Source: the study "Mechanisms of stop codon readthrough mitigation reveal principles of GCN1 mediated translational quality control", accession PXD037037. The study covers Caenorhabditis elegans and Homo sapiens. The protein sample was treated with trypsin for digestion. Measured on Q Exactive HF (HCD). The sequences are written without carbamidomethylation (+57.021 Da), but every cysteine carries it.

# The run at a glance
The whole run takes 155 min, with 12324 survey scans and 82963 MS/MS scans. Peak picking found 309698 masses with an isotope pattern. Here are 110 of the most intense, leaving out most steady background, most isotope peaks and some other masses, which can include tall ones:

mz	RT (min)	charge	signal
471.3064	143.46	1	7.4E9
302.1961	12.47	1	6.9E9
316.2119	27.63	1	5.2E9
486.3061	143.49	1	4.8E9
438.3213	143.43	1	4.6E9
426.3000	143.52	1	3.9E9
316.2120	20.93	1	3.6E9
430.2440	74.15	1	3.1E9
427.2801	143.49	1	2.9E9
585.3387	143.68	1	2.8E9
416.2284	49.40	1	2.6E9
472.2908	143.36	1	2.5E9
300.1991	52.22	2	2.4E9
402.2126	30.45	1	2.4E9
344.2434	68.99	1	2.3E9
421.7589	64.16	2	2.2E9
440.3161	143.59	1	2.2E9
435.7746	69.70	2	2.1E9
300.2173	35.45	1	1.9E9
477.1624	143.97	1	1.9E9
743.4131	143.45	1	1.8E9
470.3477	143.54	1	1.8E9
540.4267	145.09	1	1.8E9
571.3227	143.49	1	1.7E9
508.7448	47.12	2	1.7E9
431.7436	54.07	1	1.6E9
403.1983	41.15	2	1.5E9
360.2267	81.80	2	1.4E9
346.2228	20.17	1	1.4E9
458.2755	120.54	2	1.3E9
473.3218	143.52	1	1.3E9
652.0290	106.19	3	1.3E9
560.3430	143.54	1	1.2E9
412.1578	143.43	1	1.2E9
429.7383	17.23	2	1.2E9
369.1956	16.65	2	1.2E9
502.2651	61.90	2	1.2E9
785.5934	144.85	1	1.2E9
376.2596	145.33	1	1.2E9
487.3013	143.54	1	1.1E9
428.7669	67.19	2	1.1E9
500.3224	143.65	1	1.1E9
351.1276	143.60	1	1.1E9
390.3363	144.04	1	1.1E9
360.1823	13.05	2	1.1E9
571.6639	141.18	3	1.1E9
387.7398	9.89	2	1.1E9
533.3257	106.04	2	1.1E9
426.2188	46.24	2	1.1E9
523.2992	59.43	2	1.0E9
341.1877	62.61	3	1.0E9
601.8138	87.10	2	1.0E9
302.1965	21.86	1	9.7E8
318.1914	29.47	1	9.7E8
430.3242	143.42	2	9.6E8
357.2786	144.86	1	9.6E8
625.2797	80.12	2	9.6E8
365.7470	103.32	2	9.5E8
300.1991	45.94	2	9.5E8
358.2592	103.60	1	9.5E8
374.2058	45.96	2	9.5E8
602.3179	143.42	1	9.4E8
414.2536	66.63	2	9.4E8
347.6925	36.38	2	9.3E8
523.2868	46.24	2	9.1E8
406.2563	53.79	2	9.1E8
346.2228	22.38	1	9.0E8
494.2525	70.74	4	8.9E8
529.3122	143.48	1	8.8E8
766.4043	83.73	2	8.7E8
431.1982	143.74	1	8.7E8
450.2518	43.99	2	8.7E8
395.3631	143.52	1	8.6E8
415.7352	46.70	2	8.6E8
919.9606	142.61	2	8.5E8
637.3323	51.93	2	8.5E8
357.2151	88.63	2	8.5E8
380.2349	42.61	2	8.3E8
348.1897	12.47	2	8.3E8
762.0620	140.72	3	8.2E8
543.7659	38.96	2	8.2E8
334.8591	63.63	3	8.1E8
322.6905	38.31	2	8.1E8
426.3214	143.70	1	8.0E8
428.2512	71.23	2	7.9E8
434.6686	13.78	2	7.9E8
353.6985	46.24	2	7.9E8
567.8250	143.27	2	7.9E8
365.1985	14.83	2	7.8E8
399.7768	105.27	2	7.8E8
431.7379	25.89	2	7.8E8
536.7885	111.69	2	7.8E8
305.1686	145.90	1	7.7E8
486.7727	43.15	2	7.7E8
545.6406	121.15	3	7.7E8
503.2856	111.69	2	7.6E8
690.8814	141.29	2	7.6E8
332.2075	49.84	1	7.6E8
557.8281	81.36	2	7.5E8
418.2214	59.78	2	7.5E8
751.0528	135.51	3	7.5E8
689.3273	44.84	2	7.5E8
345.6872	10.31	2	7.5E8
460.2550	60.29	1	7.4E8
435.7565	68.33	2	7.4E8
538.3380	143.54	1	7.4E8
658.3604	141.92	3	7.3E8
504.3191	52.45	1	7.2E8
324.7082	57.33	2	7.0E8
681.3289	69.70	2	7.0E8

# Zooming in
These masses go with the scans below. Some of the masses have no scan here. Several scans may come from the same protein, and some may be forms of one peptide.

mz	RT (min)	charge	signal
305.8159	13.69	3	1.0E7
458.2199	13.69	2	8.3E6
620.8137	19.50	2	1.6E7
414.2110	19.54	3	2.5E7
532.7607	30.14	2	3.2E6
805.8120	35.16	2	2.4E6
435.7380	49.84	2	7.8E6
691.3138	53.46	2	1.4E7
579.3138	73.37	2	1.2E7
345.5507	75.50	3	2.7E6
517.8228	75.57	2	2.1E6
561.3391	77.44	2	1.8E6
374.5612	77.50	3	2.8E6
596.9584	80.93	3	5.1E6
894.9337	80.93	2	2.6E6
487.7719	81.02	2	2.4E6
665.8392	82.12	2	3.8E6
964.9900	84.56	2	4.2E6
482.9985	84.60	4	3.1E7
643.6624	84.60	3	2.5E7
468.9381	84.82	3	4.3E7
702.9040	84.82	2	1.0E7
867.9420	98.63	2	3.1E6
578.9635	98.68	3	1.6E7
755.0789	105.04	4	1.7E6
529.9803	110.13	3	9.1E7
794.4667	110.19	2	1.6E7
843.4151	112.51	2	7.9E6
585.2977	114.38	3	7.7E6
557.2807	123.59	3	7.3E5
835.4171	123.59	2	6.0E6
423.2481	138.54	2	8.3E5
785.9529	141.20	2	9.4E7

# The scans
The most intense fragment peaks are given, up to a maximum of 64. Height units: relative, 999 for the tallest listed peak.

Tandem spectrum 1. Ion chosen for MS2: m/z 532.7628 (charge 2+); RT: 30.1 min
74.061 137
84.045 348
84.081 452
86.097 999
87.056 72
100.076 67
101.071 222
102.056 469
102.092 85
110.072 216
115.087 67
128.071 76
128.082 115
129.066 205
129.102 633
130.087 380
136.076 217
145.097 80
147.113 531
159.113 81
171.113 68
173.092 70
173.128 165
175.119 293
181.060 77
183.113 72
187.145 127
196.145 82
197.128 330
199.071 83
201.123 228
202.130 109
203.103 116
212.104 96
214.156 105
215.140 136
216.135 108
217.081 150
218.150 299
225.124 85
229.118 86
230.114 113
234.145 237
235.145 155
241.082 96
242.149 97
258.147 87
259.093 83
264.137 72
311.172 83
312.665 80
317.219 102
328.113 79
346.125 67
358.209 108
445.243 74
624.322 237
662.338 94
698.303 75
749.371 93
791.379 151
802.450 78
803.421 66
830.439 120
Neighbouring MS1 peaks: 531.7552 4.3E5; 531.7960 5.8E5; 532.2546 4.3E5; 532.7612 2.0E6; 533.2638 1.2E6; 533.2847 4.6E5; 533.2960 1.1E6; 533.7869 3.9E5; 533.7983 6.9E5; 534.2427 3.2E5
Top hit: ITM[Oxidation]QESPNK as its M+1 isotope
Reliability: 0.98
Protein: DNA replication licensing factor MCM2 (mcm-2, Q9XXI9)
Explained peaks:
m/z 74.06: T immonium
m/z 84.05: E-H2O immonium
m/z 84.08: K-NH3 immonium
m/z 86.10: L/I immonium
m/z 87.06: N immonium
m/z 101.07: Q immonium
m/z 102.06: E immonium
m/z 129.10: y1-H2O
m/z 130.09: y1-NH3
m/z 147.11: y1
m/z 187.15: a2
m/z 197.13: b2-H2O
m/z 215.14: b2
m/z 358.21: y3
m/z 445.24: y4

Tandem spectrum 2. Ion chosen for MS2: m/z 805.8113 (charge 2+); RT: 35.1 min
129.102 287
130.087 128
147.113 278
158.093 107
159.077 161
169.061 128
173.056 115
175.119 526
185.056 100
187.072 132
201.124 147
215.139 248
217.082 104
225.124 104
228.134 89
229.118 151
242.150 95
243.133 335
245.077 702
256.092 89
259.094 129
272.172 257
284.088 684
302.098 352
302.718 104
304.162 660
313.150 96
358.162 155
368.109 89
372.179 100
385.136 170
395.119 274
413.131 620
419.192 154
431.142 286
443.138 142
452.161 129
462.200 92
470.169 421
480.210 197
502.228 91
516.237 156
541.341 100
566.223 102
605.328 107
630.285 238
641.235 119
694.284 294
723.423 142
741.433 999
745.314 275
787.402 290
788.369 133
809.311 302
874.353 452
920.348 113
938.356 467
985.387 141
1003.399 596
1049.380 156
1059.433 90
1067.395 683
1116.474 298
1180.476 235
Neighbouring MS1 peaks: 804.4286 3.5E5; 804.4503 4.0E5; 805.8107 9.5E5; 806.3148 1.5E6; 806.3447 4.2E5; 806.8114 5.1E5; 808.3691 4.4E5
Top hit: EGDELEEDQM[Oxidation]DER
Reliability: 0.99
Protein: DNA replication licensing factor MCM2 (mcm-2, Q9XXI9)
Explained peaks:
m/z 158.09: y1-NH3
m/z 159.08: a2
m/z 169.06: b2-H2O
m/z 175.12: y1
m/z 187.07: b2
m/z 284.09: b3-H2O
m/z 302.10: b3
m/z 304.16: y2
m/z 358.16: int. DEL
m/z 372.18: int. ELE
m/z 413.13: b4-H2O
m/z 419.19: y3
m/z 431.14: b4
m/z 502.23: y4-CH4SO
m/z 566.22: y4
m/z 630.29: y5-CH4SO
m/z 694.28: y5
m/z 745.31: y6-CH4SO
m/z 809.31: y6
m/z 874.35: y7-CH4SO
m/z 920.35: y7-H2O
m/z 938.36: y7
m/z 1003.40: y8-CH4SO
m/z 1049.38: y8-H2O
m/z 1067.40: y8
m/z 1180.48: y9

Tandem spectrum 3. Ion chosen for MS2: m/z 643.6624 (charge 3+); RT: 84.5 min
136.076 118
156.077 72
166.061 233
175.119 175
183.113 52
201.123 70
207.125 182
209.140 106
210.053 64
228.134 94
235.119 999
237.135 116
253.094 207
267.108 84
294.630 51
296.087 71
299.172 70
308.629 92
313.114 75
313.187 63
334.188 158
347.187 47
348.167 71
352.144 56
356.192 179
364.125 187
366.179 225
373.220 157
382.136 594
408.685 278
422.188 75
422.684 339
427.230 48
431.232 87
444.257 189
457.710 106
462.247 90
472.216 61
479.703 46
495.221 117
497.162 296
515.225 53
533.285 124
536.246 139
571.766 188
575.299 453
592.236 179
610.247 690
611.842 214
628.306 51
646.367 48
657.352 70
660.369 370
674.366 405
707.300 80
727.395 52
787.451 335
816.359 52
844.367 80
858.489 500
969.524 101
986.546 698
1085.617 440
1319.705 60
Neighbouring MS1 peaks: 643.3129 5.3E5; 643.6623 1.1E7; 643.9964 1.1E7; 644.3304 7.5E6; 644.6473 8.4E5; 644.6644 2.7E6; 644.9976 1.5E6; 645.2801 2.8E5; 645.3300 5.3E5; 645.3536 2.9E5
Top hit: IDHEDPHVQALVMAPTR
Reliability: 0.99
Protein: Eukaryotic initiation factor 4A (inf-1, P27639)
Explained peaks:
m/z 175.12: y1
m/z 201.12: a2
m/z 207.13: int. PH-CO
m/z 209.14: int. HV-CO
m/z 228.13: int. VQ
m/z 235.12: int. PH
m/z 237.14: int. HV
m/z 253.09: int. DH
m/z 267.11: int. HE
m/z 299.17: int. VQA
m/z 313.19: int. QAL
m/z 334.19: int. PHV
m/z 348.17: b3-H2O
m/z 356.19: y3-NH3
m/z 364.13: int. DHE-H2O
m/z 366.18: b3
m/z 373.22: y3
m/z 382.14: int. DHE
m/z 422.68: b7++
m/z 427.23: y4-NH3
m/z 444.26: y4
m/z 462.25: int. PHVQ
m/z 472.22: b8++
m/z 495.22: b4
m/z 497.16: int. DHED
m/z 533.29: int. PHVQA
m/z 536.25: b9++
m/z 571.77: b10++
m/z 575.30: y5
m/z 592.24: b5-H2O
m/z 610.25: b5
m/z 611.84: y11++
m/z 628.31: b11++
m/z 646.37: int. PHVQAL
m/z 660.37: y12++
m/z 674.37: y6
m/z 707.30: b6
m/z 787.45: y7
m/z 816.36: a7
m/z 844.37: b7
m/z 858.49: y8
m/z 969.52: y9-NH3
m/z 986.55: y9
m/z 1085.62: y10

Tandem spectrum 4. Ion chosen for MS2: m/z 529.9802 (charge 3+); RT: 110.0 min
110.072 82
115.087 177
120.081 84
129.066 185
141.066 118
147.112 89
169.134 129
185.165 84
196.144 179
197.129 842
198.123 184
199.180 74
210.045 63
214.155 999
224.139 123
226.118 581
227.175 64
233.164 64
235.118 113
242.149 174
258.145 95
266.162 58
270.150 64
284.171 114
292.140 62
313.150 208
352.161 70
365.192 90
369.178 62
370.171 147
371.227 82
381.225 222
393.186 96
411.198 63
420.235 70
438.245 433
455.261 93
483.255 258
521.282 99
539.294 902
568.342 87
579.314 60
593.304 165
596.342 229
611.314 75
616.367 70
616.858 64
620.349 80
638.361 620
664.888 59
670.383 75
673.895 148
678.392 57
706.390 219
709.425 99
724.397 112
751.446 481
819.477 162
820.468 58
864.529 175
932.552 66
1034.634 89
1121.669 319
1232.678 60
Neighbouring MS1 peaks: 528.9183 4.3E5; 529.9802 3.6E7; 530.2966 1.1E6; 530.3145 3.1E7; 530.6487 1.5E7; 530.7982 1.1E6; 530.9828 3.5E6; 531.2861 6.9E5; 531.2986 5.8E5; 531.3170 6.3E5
Top hit: QLPQSGLLLVTGPHK
Reliability: 0.99
Protein: Large ribosomal subunit protein eL6 (rpl-6, P47991)
Explained peaks:
m/z 110.07: H immonium
m/z 147.11: y1
m/z 198.12: int. PQ-CO
m/z 199.18: int. LL-CO
m/z 214.16: a2
m/z 224.14: b2-H2O
m/z 226.12: int. PQ
m/z 227.18: int. LL
m/z 235.12: int. PH
m/z 242.15: b2
m/z 258.15: int. SGL
m/z 266.16: y2-H2O
m/z 270.15: y5++
m/z 284.17: y2
m/z 292.14: int. GPH
m/z 313.15: int. PQS
m/z 370.17: int. PQSG
m/z 371.23: int. SGLL
m/z 381.23: y3
m/z 393.19: int. TGPH
m/z 420.24: y4-H2O
m/z 438.25: y4
m/z 483.26: int. PQSGL
m/z 521.28: y5-H2O
m/z 539.29: y5
m/z 593.30: b6-H2O
m/z 596.34: int. PQSGLL
m/z 611.31: b6
m/z 616.86: y12-NH3++
m/z 620.35: y6-H2O
m/z 638.36: y6
m/z 664.89: y13-H2O++
m/z 673.90: y13++
m/z 706.39: b7-H2O
m/z 724.40: b7
m/z 751.45: y7
m/z 819.48: b8-H2O
m/z 864.53: y8
m/z 932.55: b9-H2O
m/z 1034.63: y10
m/z 1121.67: y11

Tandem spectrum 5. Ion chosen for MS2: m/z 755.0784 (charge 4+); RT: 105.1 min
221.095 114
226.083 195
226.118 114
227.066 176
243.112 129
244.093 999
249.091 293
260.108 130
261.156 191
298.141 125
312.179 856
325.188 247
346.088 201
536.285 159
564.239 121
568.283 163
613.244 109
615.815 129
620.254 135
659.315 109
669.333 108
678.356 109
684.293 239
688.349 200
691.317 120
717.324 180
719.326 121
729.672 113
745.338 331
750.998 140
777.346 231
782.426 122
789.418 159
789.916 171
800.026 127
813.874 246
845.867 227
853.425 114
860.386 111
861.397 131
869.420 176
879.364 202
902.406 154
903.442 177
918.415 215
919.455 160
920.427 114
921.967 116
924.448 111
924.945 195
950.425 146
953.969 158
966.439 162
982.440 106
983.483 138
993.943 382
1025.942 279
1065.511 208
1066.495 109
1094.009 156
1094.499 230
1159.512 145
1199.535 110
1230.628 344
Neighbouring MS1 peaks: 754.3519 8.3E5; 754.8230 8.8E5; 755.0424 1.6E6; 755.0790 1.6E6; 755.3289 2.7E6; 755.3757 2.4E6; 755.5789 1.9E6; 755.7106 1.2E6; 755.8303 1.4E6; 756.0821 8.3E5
Top hit: M[Oxidation]TENQFTVSCLHGDMDQAERDTIM[Oxidation]R
Reliability: 0.98
Protein: Eukaryotic initiation factor 4A (inf-1, P27639)
Explained peaks:
m/z 221.10: a2
m/z 249.09: b2
m/z 536.29: y4
m/z 564.24: y14+++
m/z 568.28: y9++
m/z 659.32: y11-CH4SO++
m/z 684.29: y17+++
m/z 691.32: y11++
m/z 717.32: y18+++
m/z 745.34: y13-CH4SO++
m/z 751.00: y19+++
m/z 777.35: y13++
m/z 789.42: y6-H2O
m/z 800.03: y20+++
m/z 813.87: y14-CH4SO++
m/z 845.87: y14++
m/z 902.41: y15++
m/z 950.43: y16-CH4SO++
m/z 982.44: y16++
m/z 993.94: y17-CH4SO++
m/z 1025.94: y17++
m/z 1199.54: y20++

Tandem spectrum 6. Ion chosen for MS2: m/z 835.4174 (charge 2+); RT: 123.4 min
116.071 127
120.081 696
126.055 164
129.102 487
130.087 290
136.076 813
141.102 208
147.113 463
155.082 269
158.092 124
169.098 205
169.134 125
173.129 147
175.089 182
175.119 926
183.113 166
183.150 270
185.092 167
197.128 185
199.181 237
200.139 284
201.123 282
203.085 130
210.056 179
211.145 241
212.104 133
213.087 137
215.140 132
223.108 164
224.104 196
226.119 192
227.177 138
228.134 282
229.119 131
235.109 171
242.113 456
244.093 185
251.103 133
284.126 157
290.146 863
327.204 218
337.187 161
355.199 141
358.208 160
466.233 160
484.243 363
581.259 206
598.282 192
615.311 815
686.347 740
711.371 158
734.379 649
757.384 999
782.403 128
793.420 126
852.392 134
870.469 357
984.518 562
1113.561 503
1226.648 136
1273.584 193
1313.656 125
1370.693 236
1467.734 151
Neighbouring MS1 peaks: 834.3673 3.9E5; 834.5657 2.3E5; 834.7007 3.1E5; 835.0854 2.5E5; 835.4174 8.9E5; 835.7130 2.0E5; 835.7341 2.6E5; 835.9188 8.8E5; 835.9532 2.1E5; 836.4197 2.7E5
Top hit: MAPGSLENLAAPIDDR
Reliability: 0.99
Protein: Non-specific lipid-transfer protein-like 2 (daf-22, G5EDP2)
Explained peaks:
m/z 141.10: int. AP-CO
m/z 155.08: int. PG
m/z 158.09: y1-NH3
m/z 169.10: int. AP
m/z 173.13: int. SL-CO
m/z 175.09: a2
m/z 175.12: y1
m/z 183.11: int. SL-H2O
m/z 183.15: int. PI-CO
m/z 200.14: int. NL-CO
m/z 201.12: int. SL
m/z 203.09: b2
m/z 211.15: int. PI
m/z 224.10: int. PGS-H2O
m/z 226.12: int. APG
m/z 228.13: int. NL
m/z 229.12: int. ID
m/z 242.11: int. PGS
m/z 244.09: int. EN
m/z 290.15: y2
m/z 355.20: int. PGSL
m/z 484.24: y9-NH3++
m/z 598.28: y5-NH3
m/z 615.31: y5
m/z 686.35: y6
m/z 734.38: y14++
m/z 757.38: y7
m/z 870.47: y8
m/z 984.52: y9
m/z 1113.56: y10
m/z 1226.65: y11
m/z 1370.69: y13
m/z 1467.73: y14

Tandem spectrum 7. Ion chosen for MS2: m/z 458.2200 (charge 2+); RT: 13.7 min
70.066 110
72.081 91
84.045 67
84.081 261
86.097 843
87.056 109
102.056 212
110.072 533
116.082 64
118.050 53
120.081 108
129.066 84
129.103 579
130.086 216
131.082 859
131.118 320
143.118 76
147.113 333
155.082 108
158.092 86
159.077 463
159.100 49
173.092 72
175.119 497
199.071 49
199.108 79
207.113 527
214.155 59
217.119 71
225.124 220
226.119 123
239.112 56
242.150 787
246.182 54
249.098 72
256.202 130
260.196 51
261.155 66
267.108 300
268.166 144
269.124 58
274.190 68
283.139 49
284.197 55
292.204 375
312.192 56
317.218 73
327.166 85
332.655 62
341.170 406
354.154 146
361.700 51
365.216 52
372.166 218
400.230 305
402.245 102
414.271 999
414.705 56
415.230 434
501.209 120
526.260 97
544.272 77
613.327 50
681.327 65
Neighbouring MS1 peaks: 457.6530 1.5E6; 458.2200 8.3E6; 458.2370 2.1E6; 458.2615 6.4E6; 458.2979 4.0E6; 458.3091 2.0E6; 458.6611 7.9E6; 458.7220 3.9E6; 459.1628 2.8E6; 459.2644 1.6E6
Top hit: SFHEPGNK
Reliability: 0.99
Protein: DNA replication licensing factor MCM2 (mcm-2, Q9XXI9)
Explained peaks:
m/z 70.07: P immonium
m/z 84.05: E-H2O immonium
m/z 84.08: K-NH3 immonium
m/z 87.06: N immonium
m/z 102.06: E immonium
m/z 110.07: H immonium
m/z 120.08: F immonium
m/z 129.10: y1-H2O
m/z 130.09: y1-NH3
m/z 147.11: y1
m/z 207.11: a2
m/z 261.16: y2
m/z 269.12: int. PGN
m/z 332.66: y6-NH3++
m/z 341.17: y6++
m/z 354.15: b3-H2O
m/z 372.17: b3
m/z 414.71: y7++
m/z 415.23: y4
m/z 501.21: b4
m/z 526.26: y5-H2O
m/z 544.27: y5
m/z 681.33: y6

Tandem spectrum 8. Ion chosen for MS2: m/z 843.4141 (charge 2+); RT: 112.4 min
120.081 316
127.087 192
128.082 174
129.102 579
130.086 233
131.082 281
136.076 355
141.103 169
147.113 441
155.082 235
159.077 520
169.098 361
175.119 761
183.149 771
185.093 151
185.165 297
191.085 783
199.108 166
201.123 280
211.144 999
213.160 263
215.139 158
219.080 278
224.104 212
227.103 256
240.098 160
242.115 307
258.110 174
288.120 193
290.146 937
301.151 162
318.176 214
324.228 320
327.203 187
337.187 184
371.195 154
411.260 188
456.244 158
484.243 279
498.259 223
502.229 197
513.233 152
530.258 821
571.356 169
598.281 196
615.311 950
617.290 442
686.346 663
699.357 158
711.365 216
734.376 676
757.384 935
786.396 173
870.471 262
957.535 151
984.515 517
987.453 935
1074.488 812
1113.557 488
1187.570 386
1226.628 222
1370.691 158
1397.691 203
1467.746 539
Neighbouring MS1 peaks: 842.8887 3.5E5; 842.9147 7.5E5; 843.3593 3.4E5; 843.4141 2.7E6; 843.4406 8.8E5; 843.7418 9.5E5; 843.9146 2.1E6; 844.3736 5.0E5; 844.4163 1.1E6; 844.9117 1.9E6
Compared with scan 6, this peptide measures about 15.99 Da heavier. The peaks in common include that scan's y7, y8, y9, y10, y11, y13, y14 and y14++. Shifted by that mass: that scan's b2 to 219.08.
Top hit: M[Oxidation]APGSLENLAAPIDDR
Reliability: 0.99
Protein: Non-specific lipid-transfer protein-like 2 (daf-22, G5EDP2)
Explained peaks:
m/z 155.08: b2-CH4SO
m/z 175.12: y1
m/z 191.09: a2
m/z 219.08: b2
m/z 224.10: int. PGS-H2O
m/z 242.12: int. PGS
m/z 290.15: y2
m/z 484.24: y9-NH3++
m/z 598.28: y5-NH3
m/z 615.31: y5
m/z 686.35: y6
m/z 734.38: y14++
m/z 757.38: y7
m/z 870.47: y8
m/z 984.52: y9
m/z 1113.56: y10
m/z 1226.63: y11
m/z 1370.69: y13
m/z 1467.75: y14

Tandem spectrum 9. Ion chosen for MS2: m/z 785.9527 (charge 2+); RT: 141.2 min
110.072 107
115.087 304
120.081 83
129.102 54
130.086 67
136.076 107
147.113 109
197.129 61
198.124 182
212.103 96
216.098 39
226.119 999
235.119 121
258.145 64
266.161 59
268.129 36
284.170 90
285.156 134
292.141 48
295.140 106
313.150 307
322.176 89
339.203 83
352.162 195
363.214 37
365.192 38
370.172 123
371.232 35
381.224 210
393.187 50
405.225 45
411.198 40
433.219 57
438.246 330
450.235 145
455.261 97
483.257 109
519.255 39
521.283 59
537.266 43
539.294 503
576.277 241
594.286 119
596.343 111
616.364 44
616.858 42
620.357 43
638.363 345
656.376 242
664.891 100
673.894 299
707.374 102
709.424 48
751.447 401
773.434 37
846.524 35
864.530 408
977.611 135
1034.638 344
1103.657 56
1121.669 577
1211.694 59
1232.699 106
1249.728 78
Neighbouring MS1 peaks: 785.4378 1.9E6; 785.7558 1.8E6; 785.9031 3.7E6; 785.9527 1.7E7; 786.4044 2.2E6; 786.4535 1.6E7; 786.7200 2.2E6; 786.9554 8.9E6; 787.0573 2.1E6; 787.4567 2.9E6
Against scan 4, this peptide measures about 17.03 Da lighter. The peaks in common include scan 4's y4, y5, y6, y7, y8, y10, y11 and y13++. Moved by the same mass: that scan's b6 to 594.29, b7 to 707.37.
Top hit: [Gln->pyro-Glu]-QLPQSGLLLVTGPHK
Reliability: 0.99
Protein: Large ribosomal subunit protein eL6 (rpl-6, P47991)
Explained peaks:
m/z 110.07: H immonium
m/z 129.10: y1-H2O
m/z 130.09: y1-NH3
m/z 147.11: y1
m/z 197.13: a2
m/z 198.12: int. PQ-CO
m/z 216.10: int. QS
m/z 226.12: int. PQ
m/z 235.12: int. PH
m/z 258.15: int. SGL
m/z 266.16: y2-H2O
m/z 284.17: y2
m/z 292.14: int. GPH
m/z 295.14: int. PQS-H2O
m/z 313.15: int. PQS
m/z 322.18: b3
m/z 339.20: int. LPQ
m/z 363.21: y3-H2O
m/z 370.17: int. PQSG
m/z 371.23: int. SGLL
m/z 381.22: y3
m/z 393.19: int. TGPH
m/z 438.25: y4
m/z 450.24: b4
m/z 483.26: int. PQSGL
m/z 519.26: b5-H2O
m/z 521.28: y5-H2O
m/z 537.27: b5
m/z 539.29: y5
m/z 576.28: b6-H2O
m/z 594.29: b6
m/z 596.34: int. PQSGLL
m/z 616.36: y12-H2O++
m/z 616.86: y12-NH3++
m/z 620.36: y6-H2O
m/z 638.36: y6
m/z 664.89: y13-H2O++
m/z 673.89: y13++
m/z 707.37: b7
m/z 751.45: y7
m/z 846.52: y8-H2O
m/z 864.53: y8
m/z 977.61: y9
m/z 1034.64: y10
m/z 1103.66: y11-H2O
m/z 1121.67: y11
m/z 1232.70: y12-NH3
m/z 1249.73: y12

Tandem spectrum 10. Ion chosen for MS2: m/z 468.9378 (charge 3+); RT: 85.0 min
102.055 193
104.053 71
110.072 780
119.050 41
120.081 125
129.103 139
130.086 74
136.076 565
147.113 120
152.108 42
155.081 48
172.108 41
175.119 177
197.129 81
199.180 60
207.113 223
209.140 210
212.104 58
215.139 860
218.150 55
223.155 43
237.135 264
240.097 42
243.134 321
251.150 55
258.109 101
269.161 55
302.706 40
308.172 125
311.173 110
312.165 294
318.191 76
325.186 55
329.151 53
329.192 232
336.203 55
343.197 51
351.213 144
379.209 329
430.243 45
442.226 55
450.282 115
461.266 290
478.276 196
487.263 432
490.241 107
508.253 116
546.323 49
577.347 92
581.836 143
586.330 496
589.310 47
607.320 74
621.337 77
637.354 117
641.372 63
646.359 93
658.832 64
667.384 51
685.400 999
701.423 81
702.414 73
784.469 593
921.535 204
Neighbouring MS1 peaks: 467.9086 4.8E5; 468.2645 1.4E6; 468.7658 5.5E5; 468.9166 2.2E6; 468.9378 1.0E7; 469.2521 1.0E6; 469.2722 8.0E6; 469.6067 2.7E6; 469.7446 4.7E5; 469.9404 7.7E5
Top hit: LEAGIHVVVGTPGR
Reliability: 0.99
Protein: Eukaryotic initiation factor 4A (inf-1, P27639)
Explained peaks:
m/z 102.06: E immonium
m/z 110.07: H immonium
m/z 155.08: int. PG
m/z 175.12: y1
m/z 207.11: y4-NH3++
m/z 209.14: int. HV-CO
m/z 215.14: a2
m/z 223.16: int. IH-CO
m/z 237.14: int. HV
m/z 240.10: int. EAG-H2O
m/z 243.13: b2
m/z 251.15: int. IH
m/z 258.11: int. EAG
m/z 308.17: int. GIH
m/z 311.17: b6++
m/z 312.17: y3-NH3
m/z 329.19: y3
m/z 336.20: int. HVV
m/z 379.21: int. AGIH
m/z 430.24: y4
m/z 461.27: y9++
m/z 487.26: y5
m/z 546.32: y11++
m/z 581.84: y12++
m/z 586.33: y6
m/z 621.34: b6
m/z 637.35: y13-H2O++
m/z 646.36: y13++
m/z 667.38: y7-H2O
m/z 685.40: y7
m/z 784.47: y8
m/z 921.54: y9

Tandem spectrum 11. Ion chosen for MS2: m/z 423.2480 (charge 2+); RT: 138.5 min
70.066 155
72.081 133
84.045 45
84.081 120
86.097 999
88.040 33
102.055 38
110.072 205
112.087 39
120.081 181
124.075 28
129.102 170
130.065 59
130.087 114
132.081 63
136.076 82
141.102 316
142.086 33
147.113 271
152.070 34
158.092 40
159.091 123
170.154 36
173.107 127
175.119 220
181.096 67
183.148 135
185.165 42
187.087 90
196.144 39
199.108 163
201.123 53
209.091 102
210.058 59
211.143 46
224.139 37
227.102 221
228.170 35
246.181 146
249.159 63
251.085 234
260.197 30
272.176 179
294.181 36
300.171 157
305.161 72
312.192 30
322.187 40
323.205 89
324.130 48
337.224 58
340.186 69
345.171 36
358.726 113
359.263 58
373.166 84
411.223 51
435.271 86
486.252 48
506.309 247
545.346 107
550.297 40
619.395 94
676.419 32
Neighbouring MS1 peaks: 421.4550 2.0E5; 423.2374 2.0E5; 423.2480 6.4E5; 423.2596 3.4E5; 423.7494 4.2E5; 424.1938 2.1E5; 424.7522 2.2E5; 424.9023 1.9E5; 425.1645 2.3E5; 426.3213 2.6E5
Top hit: EPLAFLR
Reliability: 0.95
Protein: Isoform 2 of Synaptoporin (SYNPR, Q8TBG9-2, Homo sapiens)
Explained peaks:
m/z 70.07: P immonium
m/z 84.05: E-H2O immonium
m/z 86.10: L/I immonium
m/z 102.06: a1
m/z 112.09: R-NH3 immonium
m/z 120.08: F immonium
m/z 158.09: y1-NH3
m/z 175.12: y1
m/z 183.15: int. PL-CO
m/z 199.11: a2
m/z 209.09: b2-H2O
m/z 211.14: int. PL
m/z 227.10: b2
m/z 312.19: a3
m/z 340.19: b3
m/z 358.73: y6++
m/z 411.22: b4
m/z 435.27: y3
m/z 506.31: y4
m/z 619.40: y5

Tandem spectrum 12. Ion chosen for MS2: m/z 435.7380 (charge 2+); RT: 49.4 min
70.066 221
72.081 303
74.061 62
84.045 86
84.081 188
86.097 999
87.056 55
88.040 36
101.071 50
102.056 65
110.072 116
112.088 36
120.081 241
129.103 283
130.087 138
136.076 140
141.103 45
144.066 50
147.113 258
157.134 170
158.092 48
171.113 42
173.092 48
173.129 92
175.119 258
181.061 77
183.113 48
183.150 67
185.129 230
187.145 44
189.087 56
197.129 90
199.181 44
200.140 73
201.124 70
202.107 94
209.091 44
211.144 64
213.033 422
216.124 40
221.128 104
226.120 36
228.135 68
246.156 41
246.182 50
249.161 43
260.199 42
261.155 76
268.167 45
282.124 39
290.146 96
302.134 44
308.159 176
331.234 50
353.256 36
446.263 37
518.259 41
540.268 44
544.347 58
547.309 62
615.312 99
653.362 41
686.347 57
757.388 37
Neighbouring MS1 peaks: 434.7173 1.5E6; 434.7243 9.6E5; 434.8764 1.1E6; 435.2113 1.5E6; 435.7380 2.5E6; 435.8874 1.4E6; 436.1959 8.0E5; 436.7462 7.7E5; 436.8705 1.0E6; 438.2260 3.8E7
Relative to scan 6, the neutral mass is about 799.36 Da lighter. The peaks in common include that scan's y1, y2, y5, y6 and y7.
Top hit: LAAPIDDR
Reliability: 0.99
Protein: Non-specific lipid-transfer protein-like 2 (daf-22, G5EDP2)
Explained peaks:
m/z 70.07: P immonium
m/z 86.10: L/I immonium
m/z 88.04: D immonium
m/z 112.09: R-NH3 immonium
m/z 157.13: a2
m/z 158.09: y1-NH3
m/z 175.12: y1
m/z 185.13: b2
m/z 290.15: y2
m/z 308.16: y5++
m/z 518.26: y4
m/z 615.31: y5
m/z 686.35: y6
m/z 757.39: y7

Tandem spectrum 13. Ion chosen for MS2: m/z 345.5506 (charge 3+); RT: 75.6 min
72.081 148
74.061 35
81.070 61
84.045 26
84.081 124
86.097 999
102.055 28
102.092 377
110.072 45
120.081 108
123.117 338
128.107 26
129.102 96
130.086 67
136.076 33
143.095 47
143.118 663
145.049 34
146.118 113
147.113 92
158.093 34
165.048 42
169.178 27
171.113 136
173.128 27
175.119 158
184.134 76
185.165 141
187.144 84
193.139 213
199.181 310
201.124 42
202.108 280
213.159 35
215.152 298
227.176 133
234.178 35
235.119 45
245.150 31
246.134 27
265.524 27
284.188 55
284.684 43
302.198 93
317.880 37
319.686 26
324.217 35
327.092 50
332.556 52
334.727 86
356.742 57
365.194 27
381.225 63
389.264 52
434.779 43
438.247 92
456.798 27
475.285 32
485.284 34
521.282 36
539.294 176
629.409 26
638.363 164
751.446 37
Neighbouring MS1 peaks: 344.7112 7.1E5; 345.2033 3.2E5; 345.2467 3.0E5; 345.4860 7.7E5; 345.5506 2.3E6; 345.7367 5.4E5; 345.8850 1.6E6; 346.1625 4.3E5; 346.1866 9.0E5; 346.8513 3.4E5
Relative to scan 4, the neutral mass is about 553.29 Da lighter. The peaks in common include scan 4's y1, y3, y4, y5, y6 and y7. Moved by the same mass: that scan's b7 to 171.11 (b2 here).
Top hit: GLLLVTGPHK
Reliability: 0.99
Protein: Large ribosomal subunit protein eL6 (rpl-6, P47991)
Explained peaks:
m/z 72.08: V immonium
m/z 74.06: y1++
m/z 84.08: K-NH3 immonium
m/z 86.10: L/I immonium
m/z 110.07: H immonium
m/z 129.10: y1-H2O
m/z 130.09: y1-NH3
m/z 143.12: a2
m/z 147.11: y1
m/z 171.11: b2
m/z 319.69: y6++
m/z 381.23: y3
m/z 438.25: y4
m/z 521.28: y5-H2O
m/z 539.29: y5
m/z 638.36: y6
m/z 751.45: y7

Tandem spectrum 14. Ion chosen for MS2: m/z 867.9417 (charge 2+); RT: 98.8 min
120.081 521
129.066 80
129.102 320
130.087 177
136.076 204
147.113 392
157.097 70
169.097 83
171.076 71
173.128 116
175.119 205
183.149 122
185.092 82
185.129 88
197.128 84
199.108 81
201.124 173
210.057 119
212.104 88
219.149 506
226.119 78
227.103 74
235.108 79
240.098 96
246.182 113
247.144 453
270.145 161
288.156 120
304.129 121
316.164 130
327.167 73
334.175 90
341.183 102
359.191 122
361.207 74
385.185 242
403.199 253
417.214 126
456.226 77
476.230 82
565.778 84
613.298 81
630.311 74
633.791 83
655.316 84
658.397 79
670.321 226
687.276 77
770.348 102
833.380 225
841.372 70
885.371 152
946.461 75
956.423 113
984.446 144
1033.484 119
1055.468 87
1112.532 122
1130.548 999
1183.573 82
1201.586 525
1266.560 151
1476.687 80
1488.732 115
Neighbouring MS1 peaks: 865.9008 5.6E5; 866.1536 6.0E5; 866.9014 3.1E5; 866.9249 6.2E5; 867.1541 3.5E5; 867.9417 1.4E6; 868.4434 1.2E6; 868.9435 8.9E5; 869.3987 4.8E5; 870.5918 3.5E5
Top hit: VFSSIAPSIYGHDDVK
Reliability: 0.99
Protein: DNA replication licensing factor MCM2 (mcm-2, Q9XXI9)
Explained peaks:
m/z 120.08: F immonium
m/z 129.10: y1-H2O
m/z 130.09: y1-NH3
m/z 136.08: Y immonium
m/z 147.11: y1
m/z 157.10: int. PS-CO
m/z 169.10: int. AP
m/z 173.13: int. SI-CO
m/z 185.09: int. PS
m/z 185.13: int. IA
m/z 201.12: int. SI
m/z 219.15: a2
m/z 235.11: int. FS
m/z 246.18: y2
m/z 247.14: b2
m/z 270.15: int. SSI-H2O
m/z 288.16: int. SSI
m/z 316.16: b3-H2O
m/z 334.18: b3
m/z 359.19: int. SSIA
m/z 361.21: y3
m/z 403.20: b4-H2O
m/z 476.23: y4
m/z 565.78: y10++
m/z 613.30: y5
m/z 655.32: int. PSIYGH
m/z 670.32: y6
m/z 833.38: y7
m/z 946.46: y8
m/z 1033.48: y9
m/z 1112.53: y10-H2O
m/z 1130.55: y10
m/z 1183.57: y11-H2O
m/z 1201.59: y11
m/z 1488.73: y14

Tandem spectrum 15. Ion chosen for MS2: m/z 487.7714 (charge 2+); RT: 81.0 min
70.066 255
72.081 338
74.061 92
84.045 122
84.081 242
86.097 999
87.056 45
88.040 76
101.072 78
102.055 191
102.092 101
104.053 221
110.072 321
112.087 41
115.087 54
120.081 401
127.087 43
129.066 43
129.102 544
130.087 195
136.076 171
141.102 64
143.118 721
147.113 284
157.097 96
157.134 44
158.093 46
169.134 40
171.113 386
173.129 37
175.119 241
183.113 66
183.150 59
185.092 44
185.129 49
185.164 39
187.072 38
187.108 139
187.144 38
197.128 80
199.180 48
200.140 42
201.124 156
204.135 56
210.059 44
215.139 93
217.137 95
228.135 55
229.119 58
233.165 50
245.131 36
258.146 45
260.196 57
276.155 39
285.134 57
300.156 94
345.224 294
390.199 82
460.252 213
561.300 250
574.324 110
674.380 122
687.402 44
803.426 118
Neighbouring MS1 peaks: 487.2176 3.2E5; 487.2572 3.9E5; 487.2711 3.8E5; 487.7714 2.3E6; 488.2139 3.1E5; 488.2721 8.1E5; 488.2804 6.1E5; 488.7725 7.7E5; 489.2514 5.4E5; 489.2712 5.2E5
Top hit: GVMLALNEK
Reliability: 0.99
Protein: Putative syntaxin-3 (syx-3, Q20024)
Explained peaks:
m/z 72.08: V immonium
m/z 84.05: E-H2O immonium
m/z 84.08: K-NH3 immonium
m/z 86.10: L/I immonium
m/z 87.06: N immonium
m/z 102.06: E immonium
m/z 104.05: M immonium
m/z 129.10: a2
m/z 130.09: y1-NH3
m/z 147.11: y1
m/z 157.10: b2
m/z 258.15: y2-H2O
m/z 276.16: y2
m/z 390.20: y3
m/z 574.32: y5
m/z 687.40: y6

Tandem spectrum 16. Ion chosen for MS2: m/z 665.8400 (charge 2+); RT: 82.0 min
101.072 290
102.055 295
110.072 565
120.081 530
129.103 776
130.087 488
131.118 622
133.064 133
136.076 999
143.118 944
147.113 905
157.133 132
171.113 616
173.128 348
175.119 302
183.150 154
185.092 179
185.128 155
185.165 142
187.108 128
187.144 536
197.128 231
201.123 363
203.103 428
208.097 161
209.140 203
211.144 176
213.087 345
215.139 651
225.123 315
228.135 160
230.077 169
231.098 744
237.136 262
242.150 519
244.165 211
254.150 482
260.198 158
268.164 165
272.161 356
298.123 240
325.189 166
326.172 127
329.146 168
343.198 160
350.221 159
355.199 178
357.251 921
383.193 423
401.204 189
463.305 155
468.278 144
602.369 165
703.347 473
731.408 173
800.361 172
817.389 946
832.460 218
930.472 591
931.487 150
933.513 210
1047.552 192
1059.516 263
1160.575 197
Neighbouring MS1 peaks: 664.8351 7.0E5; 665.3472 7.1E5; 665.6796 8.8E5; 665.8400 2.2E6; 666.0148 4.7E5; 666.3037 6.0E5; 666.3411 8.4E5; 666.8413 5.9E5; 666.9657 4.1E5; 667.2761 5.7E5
Top hit: GLTEINGCEPLK
Reliability: 0.99
Protein: E1 ubiquitin-activating enzyme (uba-1, Q27481)
Explained peaks:
m/z 102.06: E immonium
m/z 129.10: y1-H2O
m/z 130.09: y1-NH3
m/z 143.12: a2
m/z 147.11: y1
m/z 171.11: b2
m/z 244.17: a3
m/z 254.15: b3-H2O
m/z 260.20: y2
m/z 272.16: b3
m/z 357.25: y3
m/z 383.19: b4-H2O
m/z 401.20: b4
m/z 468.28: y4-H2O
m/z 703.35: y6
m/z 800.36: y7-NH3
m/z 817.39: y7
m/z 930.47: y8
m/z 1059.52: y9
m/z 1160.58: y10

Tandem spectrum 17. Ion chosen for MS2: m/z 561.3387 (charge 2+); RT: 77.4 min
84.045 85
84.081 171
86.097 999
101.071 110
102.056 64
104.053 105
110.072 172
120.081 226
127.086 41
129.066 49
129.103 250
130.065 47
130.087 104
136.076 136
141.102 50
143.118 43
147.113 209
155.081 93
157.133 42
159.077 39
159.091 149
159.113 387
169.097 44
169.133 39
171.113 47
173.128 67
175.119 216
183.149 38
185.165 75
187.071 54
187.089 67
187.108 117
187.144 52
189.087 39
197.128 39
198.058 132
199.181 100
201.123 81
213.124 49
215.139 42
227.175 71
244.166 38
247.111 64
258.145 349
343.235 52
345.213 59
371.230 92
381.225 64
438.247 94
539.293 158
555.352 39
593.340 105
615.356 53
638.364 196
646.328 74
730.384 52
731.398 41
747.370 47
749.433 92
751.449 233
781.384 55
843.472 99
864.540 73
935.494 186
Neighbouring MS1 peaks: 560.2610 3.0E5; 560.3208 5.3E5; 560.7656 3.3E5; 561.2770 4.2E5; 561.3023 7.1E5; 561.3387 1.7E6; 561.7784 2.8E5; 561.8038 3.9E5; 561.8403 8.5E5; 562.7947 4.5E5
Relative to scan 13, this peptide measures about 87.03 Da heavier. Shared peaks include scan 13's y1, y3, y4, y5, y6 and y7. Shifted by that mass: scan 13's b2 to 258.15 (b3 here).
Top hit: SGLLLVTGPHK
Reliability: 0.99
Protein: Large ribosomal subunit protein eL6 (rpl-6, P47991)
Explained peaks:
m/z 84.08: K-NH3 immonium
m/z 86.10: L/I immonium
m/z 110.07: H immonium
m/z 129.10: y1-H2O
m/z 130.09: y1-NH3
m/z 147.11: y1
m/z 258.15: b3
m/z 343.24: a4
m/z 371.23: b4
m/z 381.23: y3
m/z 438.25: y4
m/z 539.29: y5
m/z 638.36: y6
m/z 751.45: y7
m/z 864.54: y8

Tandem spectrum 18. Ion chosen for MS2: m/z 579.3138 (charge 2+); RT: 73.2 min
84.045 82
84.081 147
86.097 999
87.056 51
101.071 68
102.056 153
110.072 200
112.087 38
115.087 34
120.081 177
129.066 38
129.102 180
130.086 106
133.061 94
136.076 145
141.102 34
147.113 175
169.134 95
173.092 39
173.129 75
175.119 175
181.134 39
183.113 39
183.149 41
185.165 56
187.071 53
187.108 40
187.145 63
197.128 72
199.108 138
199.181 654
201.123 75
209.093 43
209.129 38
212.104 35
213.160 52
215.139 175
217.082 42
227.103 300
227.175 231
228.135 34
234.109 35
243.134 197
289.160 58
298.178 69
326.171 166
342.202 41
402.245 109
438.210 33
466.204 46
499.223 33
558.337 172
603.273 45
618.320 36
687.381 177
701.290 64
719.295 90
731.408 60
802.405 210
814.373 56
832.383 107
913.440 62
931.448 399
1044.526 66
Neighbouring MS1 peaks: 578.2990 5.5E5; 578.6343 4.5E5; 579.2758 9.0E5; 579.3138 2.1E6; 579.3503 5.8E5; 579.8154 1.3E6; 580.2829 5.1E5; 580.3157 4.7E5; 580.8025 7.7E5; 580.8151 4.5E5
Top hit: LLEDEGVINR
Reliability: 0.99
Protein: Dihydroorotate dehydrogenase (quinone), mitochondrial (dhod-1, O01815)
Explained peaks:
m/z 84.05: E-H2O immonium
m/z 86.10: L/I immonium
m/z 87.06: N immonium
m/z 102.06: E immonium
m/z 112.09: R-NH3 immonium
m/z 175.12: y1
m/z 185.17: int. VI-CO
m/z 187.07: int. EG
m/z 199.18: a2
m/z 213.16: int. VI
m/z 215.14: int. LE-CO
m/z 227.18: b2
m/z 228.14: int. IN
m/z 243.13: int. LE
m/z 289.16: y2
m/z 402.25: y3
m/z 558.34: y5
m/z 687.38: y6
m/z 802.41: y7
m/z 913.44: y8-H2O
m/z 931.45: y8
m/z 1044.53: y9

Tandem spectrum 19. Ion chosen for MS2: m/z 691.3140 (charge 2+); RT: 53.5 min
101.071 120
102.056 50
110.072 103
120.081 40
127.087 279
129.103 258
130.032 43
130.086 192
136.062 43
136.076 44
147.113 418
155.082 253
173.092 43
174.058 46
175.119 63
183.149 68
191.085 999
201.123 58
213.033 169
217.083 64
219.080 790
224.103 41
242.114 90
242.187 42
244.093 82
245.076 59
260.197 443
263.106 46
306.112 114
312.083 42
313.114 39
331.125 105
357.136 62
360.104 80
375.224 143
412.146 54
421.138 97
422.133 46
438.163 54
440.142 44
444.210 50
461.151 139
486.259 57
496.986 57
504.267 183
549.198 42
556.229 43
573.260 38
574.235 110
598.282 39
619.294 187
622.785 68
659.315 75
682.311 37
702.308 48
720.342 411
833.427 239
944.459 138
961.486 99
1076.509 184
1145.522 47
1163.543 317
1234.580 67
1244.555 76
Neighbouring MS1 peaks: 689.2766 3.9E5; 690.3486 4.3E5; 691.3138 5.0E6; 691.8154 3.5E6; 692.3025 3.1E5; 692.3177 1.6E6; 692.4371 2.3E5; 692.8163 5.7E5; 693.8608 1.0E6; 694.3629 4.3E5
Top hit: M[Oxidation]ASDQLTDEDIK
Reliability: 0.99
Protein: DNA replication licensing factor MCM2 (mcm-2, Q9XXI9)
Explained peaks:
m/z 101.07: Q immonium
m/z 102.06: E immonium
m/z 129.10: y1-H2O
m/z 130.09: y1-NH3
m/z 147.11: y1
m/z 155.08: b2-CH4SO
m/z 191.09: a2
m/z 217.08: int. TD
m/z 219.08: b2
m/z 242.11: b3-CH4SO
m/z 242.19: y2-H2O
m/z 244.09: int. DQ
m/z 245.08: int. DE
m/z 260.20: y2
m/z 306.11: b3
m/z 313.11: int. SDQ-H2O
m/z 331.13: int. SDQ
m/z 360.10: int. DED
m/z 375.22: y3
m/z 421.14: b4
m/z 444.21: int. SDQL
m/z 461.15: int. TDED
m/z 486.26: y4-H2O
m/z 504.27: y4
m/z 549.20: b5
m/z 598.28: b6-CH4SO
m/z 619.29: y5
m/z 659.32: p-CH4SO++
m/z 682.31: p-H2O++
m/z 720.34: y6
m/z 833.43: y7
m/z 944.46: y8-NH3
m/z 961.49: y8
m/z 1076.51: y9
m/z 1163.54: y10
m/z 1234.58: y11

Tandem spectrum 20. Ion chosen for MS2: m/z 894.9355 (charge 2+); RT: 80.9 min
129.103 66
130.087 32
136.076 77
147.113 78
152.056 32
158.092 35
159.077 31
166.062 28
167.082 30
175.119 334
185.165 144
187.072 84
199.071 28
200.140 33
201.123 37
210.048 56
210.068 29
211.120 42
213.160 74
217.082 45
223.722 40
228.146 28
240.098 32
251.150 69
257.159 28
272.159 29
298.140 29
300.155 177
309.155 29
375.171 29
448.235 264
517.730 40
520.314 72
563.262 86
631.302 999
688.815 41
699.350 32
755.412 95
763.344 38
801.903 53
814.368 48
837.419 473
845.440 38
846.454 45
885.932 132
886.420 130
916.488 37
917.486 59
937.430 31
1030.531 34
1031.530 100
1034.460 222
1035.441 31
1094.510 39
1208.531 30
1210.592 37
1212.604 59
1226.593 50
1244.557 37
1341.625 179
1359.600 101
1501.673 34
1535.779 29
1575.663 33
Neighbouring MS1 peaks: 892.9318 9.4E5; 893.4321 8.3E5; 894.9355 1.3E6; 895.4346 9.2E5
Top hit: DALIDARPSSAEDCIR
Reliability: 0.99
Protein: E1 ubiquitin-activating enzyme (uba-1, Q27481)
Explained peaks:
m/z 158.09: y1-NH3
m/z 159.08: a2
m/z 175.12: y1
m/z 187.07: b2
m/z 228.15: int. AR
m/z 272.16: a3
m/z 300.16: b3
m/z 448.24: y3
m/z 517.73: y9++
m/z 563.26: y4
m/z 631.30: y11++
m/z 688.82: y12++
m/z 755.41: b7
m/z 763.34: y6
m/z 801.90: y14++
m/z 837.42: y15++
m/z 885.93: p-H2O++
m/z 886.42: p-NH3++
m/z 1034.46: y9
m/z 1226.59: b12
m/z 1244.56: y11-NH3
m/z 1341.63: b13
m/z 1359.60: y12-NH3
m/z 1501.67: b14

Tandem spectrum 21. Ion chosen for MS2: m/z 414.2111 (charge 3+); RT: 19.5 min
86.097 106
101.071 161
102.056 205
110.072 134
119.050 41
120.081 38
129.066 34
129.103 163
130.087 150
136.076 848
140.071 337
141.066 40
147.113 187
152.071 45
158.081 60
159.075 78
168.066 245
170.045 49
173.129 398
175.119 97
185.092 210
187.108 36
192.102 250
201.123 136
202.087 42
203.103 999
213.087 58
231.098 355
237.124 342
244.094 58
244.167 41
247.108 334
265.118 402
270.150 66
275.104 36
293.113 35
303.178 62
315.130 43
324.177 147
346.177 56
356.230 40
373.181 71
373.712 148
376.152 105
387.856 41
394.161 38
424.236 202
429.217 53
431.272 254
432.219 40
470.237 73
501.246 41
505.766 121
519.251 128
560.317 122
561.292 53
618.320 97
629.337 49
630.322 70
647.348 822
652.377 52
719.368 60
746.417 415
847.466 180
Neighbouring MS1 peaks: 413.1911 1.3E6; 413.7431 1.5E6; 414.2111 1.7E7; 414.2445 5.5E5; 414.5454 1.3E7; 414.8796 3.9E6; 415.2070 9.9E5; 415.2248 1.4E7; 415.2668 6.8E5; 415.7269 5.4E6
Top hit: TEYTVSEQRK
Reliability: 0.99
Protein: Large ribosomal subunit protein eL6 (rpl-6, P47991)
Explained peaks:
m/z 101.07: Q immonium
m/z 102.06: E immonium
m/z 129.10: y1-H2O
m/z 130.09: y1-NH3
m/z 136.08: Y immonium
m/z 147.11: y1
m/z 173.13: int. TV-CO
m/z 187.11: int. VS
m/z 201.12: int. TV
m/z 203.10: a2
m/z 213.09: b2-H2O
m/z 231.10: b2
m/z 237.12: int. YT-CO
m/z 247.11: int. YT-H2O
m/z 265.12: int. YT
m/z 275.10: int. EY-H2O
m/z 293.11: int. EY
m/z 324.18: y5++
m/z 373.71: y6++
m/z 376.15: b3-H2O
m/z 394.16: b3
m/z 424.24: y7++
m/z 431.27: y3
m/z 505.77: y8++
m/z 560.32: y4
m/z 629.34: y5-H2O
m/z 630.32: y5-NH3
m/z 647.35: y5
m/z 746.42: y6
m/z 847.47: y7

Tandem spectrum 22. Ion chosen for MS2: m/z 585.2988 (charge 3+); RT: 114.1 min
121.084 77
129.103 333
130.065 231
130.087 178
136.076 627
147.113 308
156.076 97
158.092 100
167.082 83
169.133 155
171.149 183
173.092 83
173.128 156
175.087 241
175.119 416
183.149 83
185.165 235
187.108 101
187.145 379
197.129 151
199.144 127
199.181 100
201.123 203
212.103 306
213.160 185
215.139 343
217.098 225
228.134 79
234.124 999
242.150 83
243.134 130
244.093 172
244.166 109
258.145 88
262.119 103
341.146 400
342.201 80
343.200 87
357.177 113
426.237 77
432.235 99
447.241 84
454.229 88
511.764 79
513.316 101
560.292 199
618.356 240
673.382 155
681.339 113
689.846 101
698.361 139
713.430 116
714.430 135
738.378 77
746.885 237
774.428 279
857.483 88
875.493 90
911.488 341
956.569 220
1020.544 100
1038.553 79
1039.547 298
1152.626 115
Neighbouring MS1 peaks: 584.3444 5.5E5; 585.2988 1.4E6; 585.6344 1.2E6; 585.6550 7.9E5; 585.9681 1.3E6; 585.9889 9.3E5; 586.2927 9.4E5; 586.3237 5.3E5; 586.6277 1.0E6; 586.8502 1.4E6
Top hit: NFPNEIQHTIQWAR
Reliability: 0.99
Protein: E1 ubiquitin-activating enzyme (uba-1, Q27481)
Explained peaks:
m/z 158.09: y1-NH3
m/z 175.12: y1
m/z 234.12: a2
m/z 262.12: b2
m/z 341.15: int. PNE
m/z 343.20: int. TIQ
m/z 357.18: int. NEI
m/z 432.24: y3
m/z 447.24: y7-H2O++
m/z 454.23: int. PNEI
m/z 511.76: y8-NH3++
m/z 560.29: y4
m/z 673.38: y5
m/z 689.85: y11-NH3++
m/z 698.36: y11++
m/z 738.38: y12-NH3++
m/z 746.89: y12++
m/z 774.43: y6
m/z 911.49: y7
m/z 1039.55: y8
m/z 1152.63: y9

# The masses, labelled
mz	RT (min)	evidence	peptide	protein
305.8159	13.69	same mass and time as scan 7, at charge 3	SFHEPGNK	mcm-2
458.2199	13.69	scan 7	SFHEPGNK	mcm-2
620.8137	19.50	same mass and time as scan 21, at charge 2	TEYTVSEQRK	rpl-6
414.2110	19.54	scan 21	TEYTVSEQRK	rpl-6
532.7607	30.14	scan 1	ITM[Oxidation]QESPNK as its M+1 isotope	mcm-2
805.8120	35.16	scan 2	EGDELEEDQM[Oxidation]DER	mcm-2
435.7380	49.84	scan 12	LAAPIDDR	daf-22
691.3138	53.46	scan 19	M[Oxidation]ASDQLTDEDIK	mcm-2
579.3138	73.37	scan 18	LLEDEGVINR	dhod-1
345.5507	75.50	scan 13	GLLLVTGPHK	rpl-6
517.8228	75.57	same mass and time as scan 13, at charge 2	GLLLVTGPHK	rpl-6
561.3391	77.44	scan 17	SGLLLVTGPHK	rpl-6
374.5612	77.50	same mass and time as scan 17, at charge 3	SGLLLVTGPHK	rpl-6
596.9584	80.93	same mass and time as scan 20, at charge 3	DALIDARPSSAEDCIR	uba-1
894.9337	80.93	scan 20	DALIDARPSSAEDCIR	uba-1
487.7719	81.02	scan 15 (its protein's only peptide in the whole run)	GVMLALNEK	syx-3 (rests on one peptide)
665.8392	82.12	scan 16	GLTEINGCEPLK	uba-1
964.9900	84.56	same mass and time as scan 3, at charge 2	IDHEDPHVQALVMAPTR	inf-1
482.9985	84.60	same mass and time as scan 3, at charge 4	IDHEDPHVQALVMAPTR	inf-1
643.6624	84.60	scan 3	IDHEDPHVQALVMAPTR	inf-1
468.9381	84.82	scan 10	LEAGIHVVVGTPGR	inf-1
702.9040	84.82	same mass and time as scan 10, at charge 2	LEAGIHVVVGTPGR	inf-1
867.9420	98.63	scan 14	VFSSIAPSIYGHDDVK	mcm-2
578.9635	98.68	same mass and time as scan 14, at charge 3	VFSSIAPSIYGHDDVK	mcm-2
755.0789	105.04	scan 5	M[Oxidation]TENQFTVSCLHGDMDQAERDTIM[Oxidation]R	inf-1
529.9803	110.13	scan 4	QLPQSGLLLVTGPHK	rpl-6
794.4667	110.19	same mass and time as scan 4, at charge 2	QLPQSGLLLVTGPHK	rpl-6
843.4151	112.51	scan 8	M[Oxidation]APGSLENLAAPIDDR	daf-22
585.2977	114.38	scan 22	NFPNEIQHTIQWAR	uba-1
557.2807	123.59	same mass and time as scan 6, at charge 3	MAPGSLENLAAPIDDR	daf-22
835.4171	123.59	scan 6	MAPGSLENLAAPIDDR	daf-22
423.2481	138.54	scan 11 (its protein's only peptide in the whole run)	EPLAFLR	SYNPR (rests on one peptide)
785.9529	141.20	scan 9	[Gln->pyro-Glu]-QLPQSGLLLVTGPHK	rpl-6

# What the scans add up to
- Scans 1, 2, 7, 14 and 19: 5 peptides of DNA replication licensing factor MCM2 (mcm-2, Q9XXI9). These scans cover residues 178-185, 352-360, 426-437, 452-467 and 671-683 of its 881 residues.
- Scans 3, 5 and 10: 3 peptides of Eukaryotic initiation factor 4A (inf-1, P27639). These scans cover residues 91-107, 144-157 and 288-312 of its 402 residues.
- Scans 4, 9, 13, 17 and 21: 4 peptides of Large ribosomal subunit protein eL6 (rpl-6, P47991). These scans cover residues 94-108 and 164-173 of its 217 residues.
- Scans 6, 8 and 12: 2 peptides of Non-specific lipid-transfer protein-like 2 (daf-22, G5EDP2). These scans cover residues 117-132 of its 412 residues.
- Scans 16, 20 and 22: 3 peptides of E1 ubiquitin-activating enzyme (uba-1, Q27481). These scans cover residues 307-318, 685-698 and 743-758 of its 1113 residues.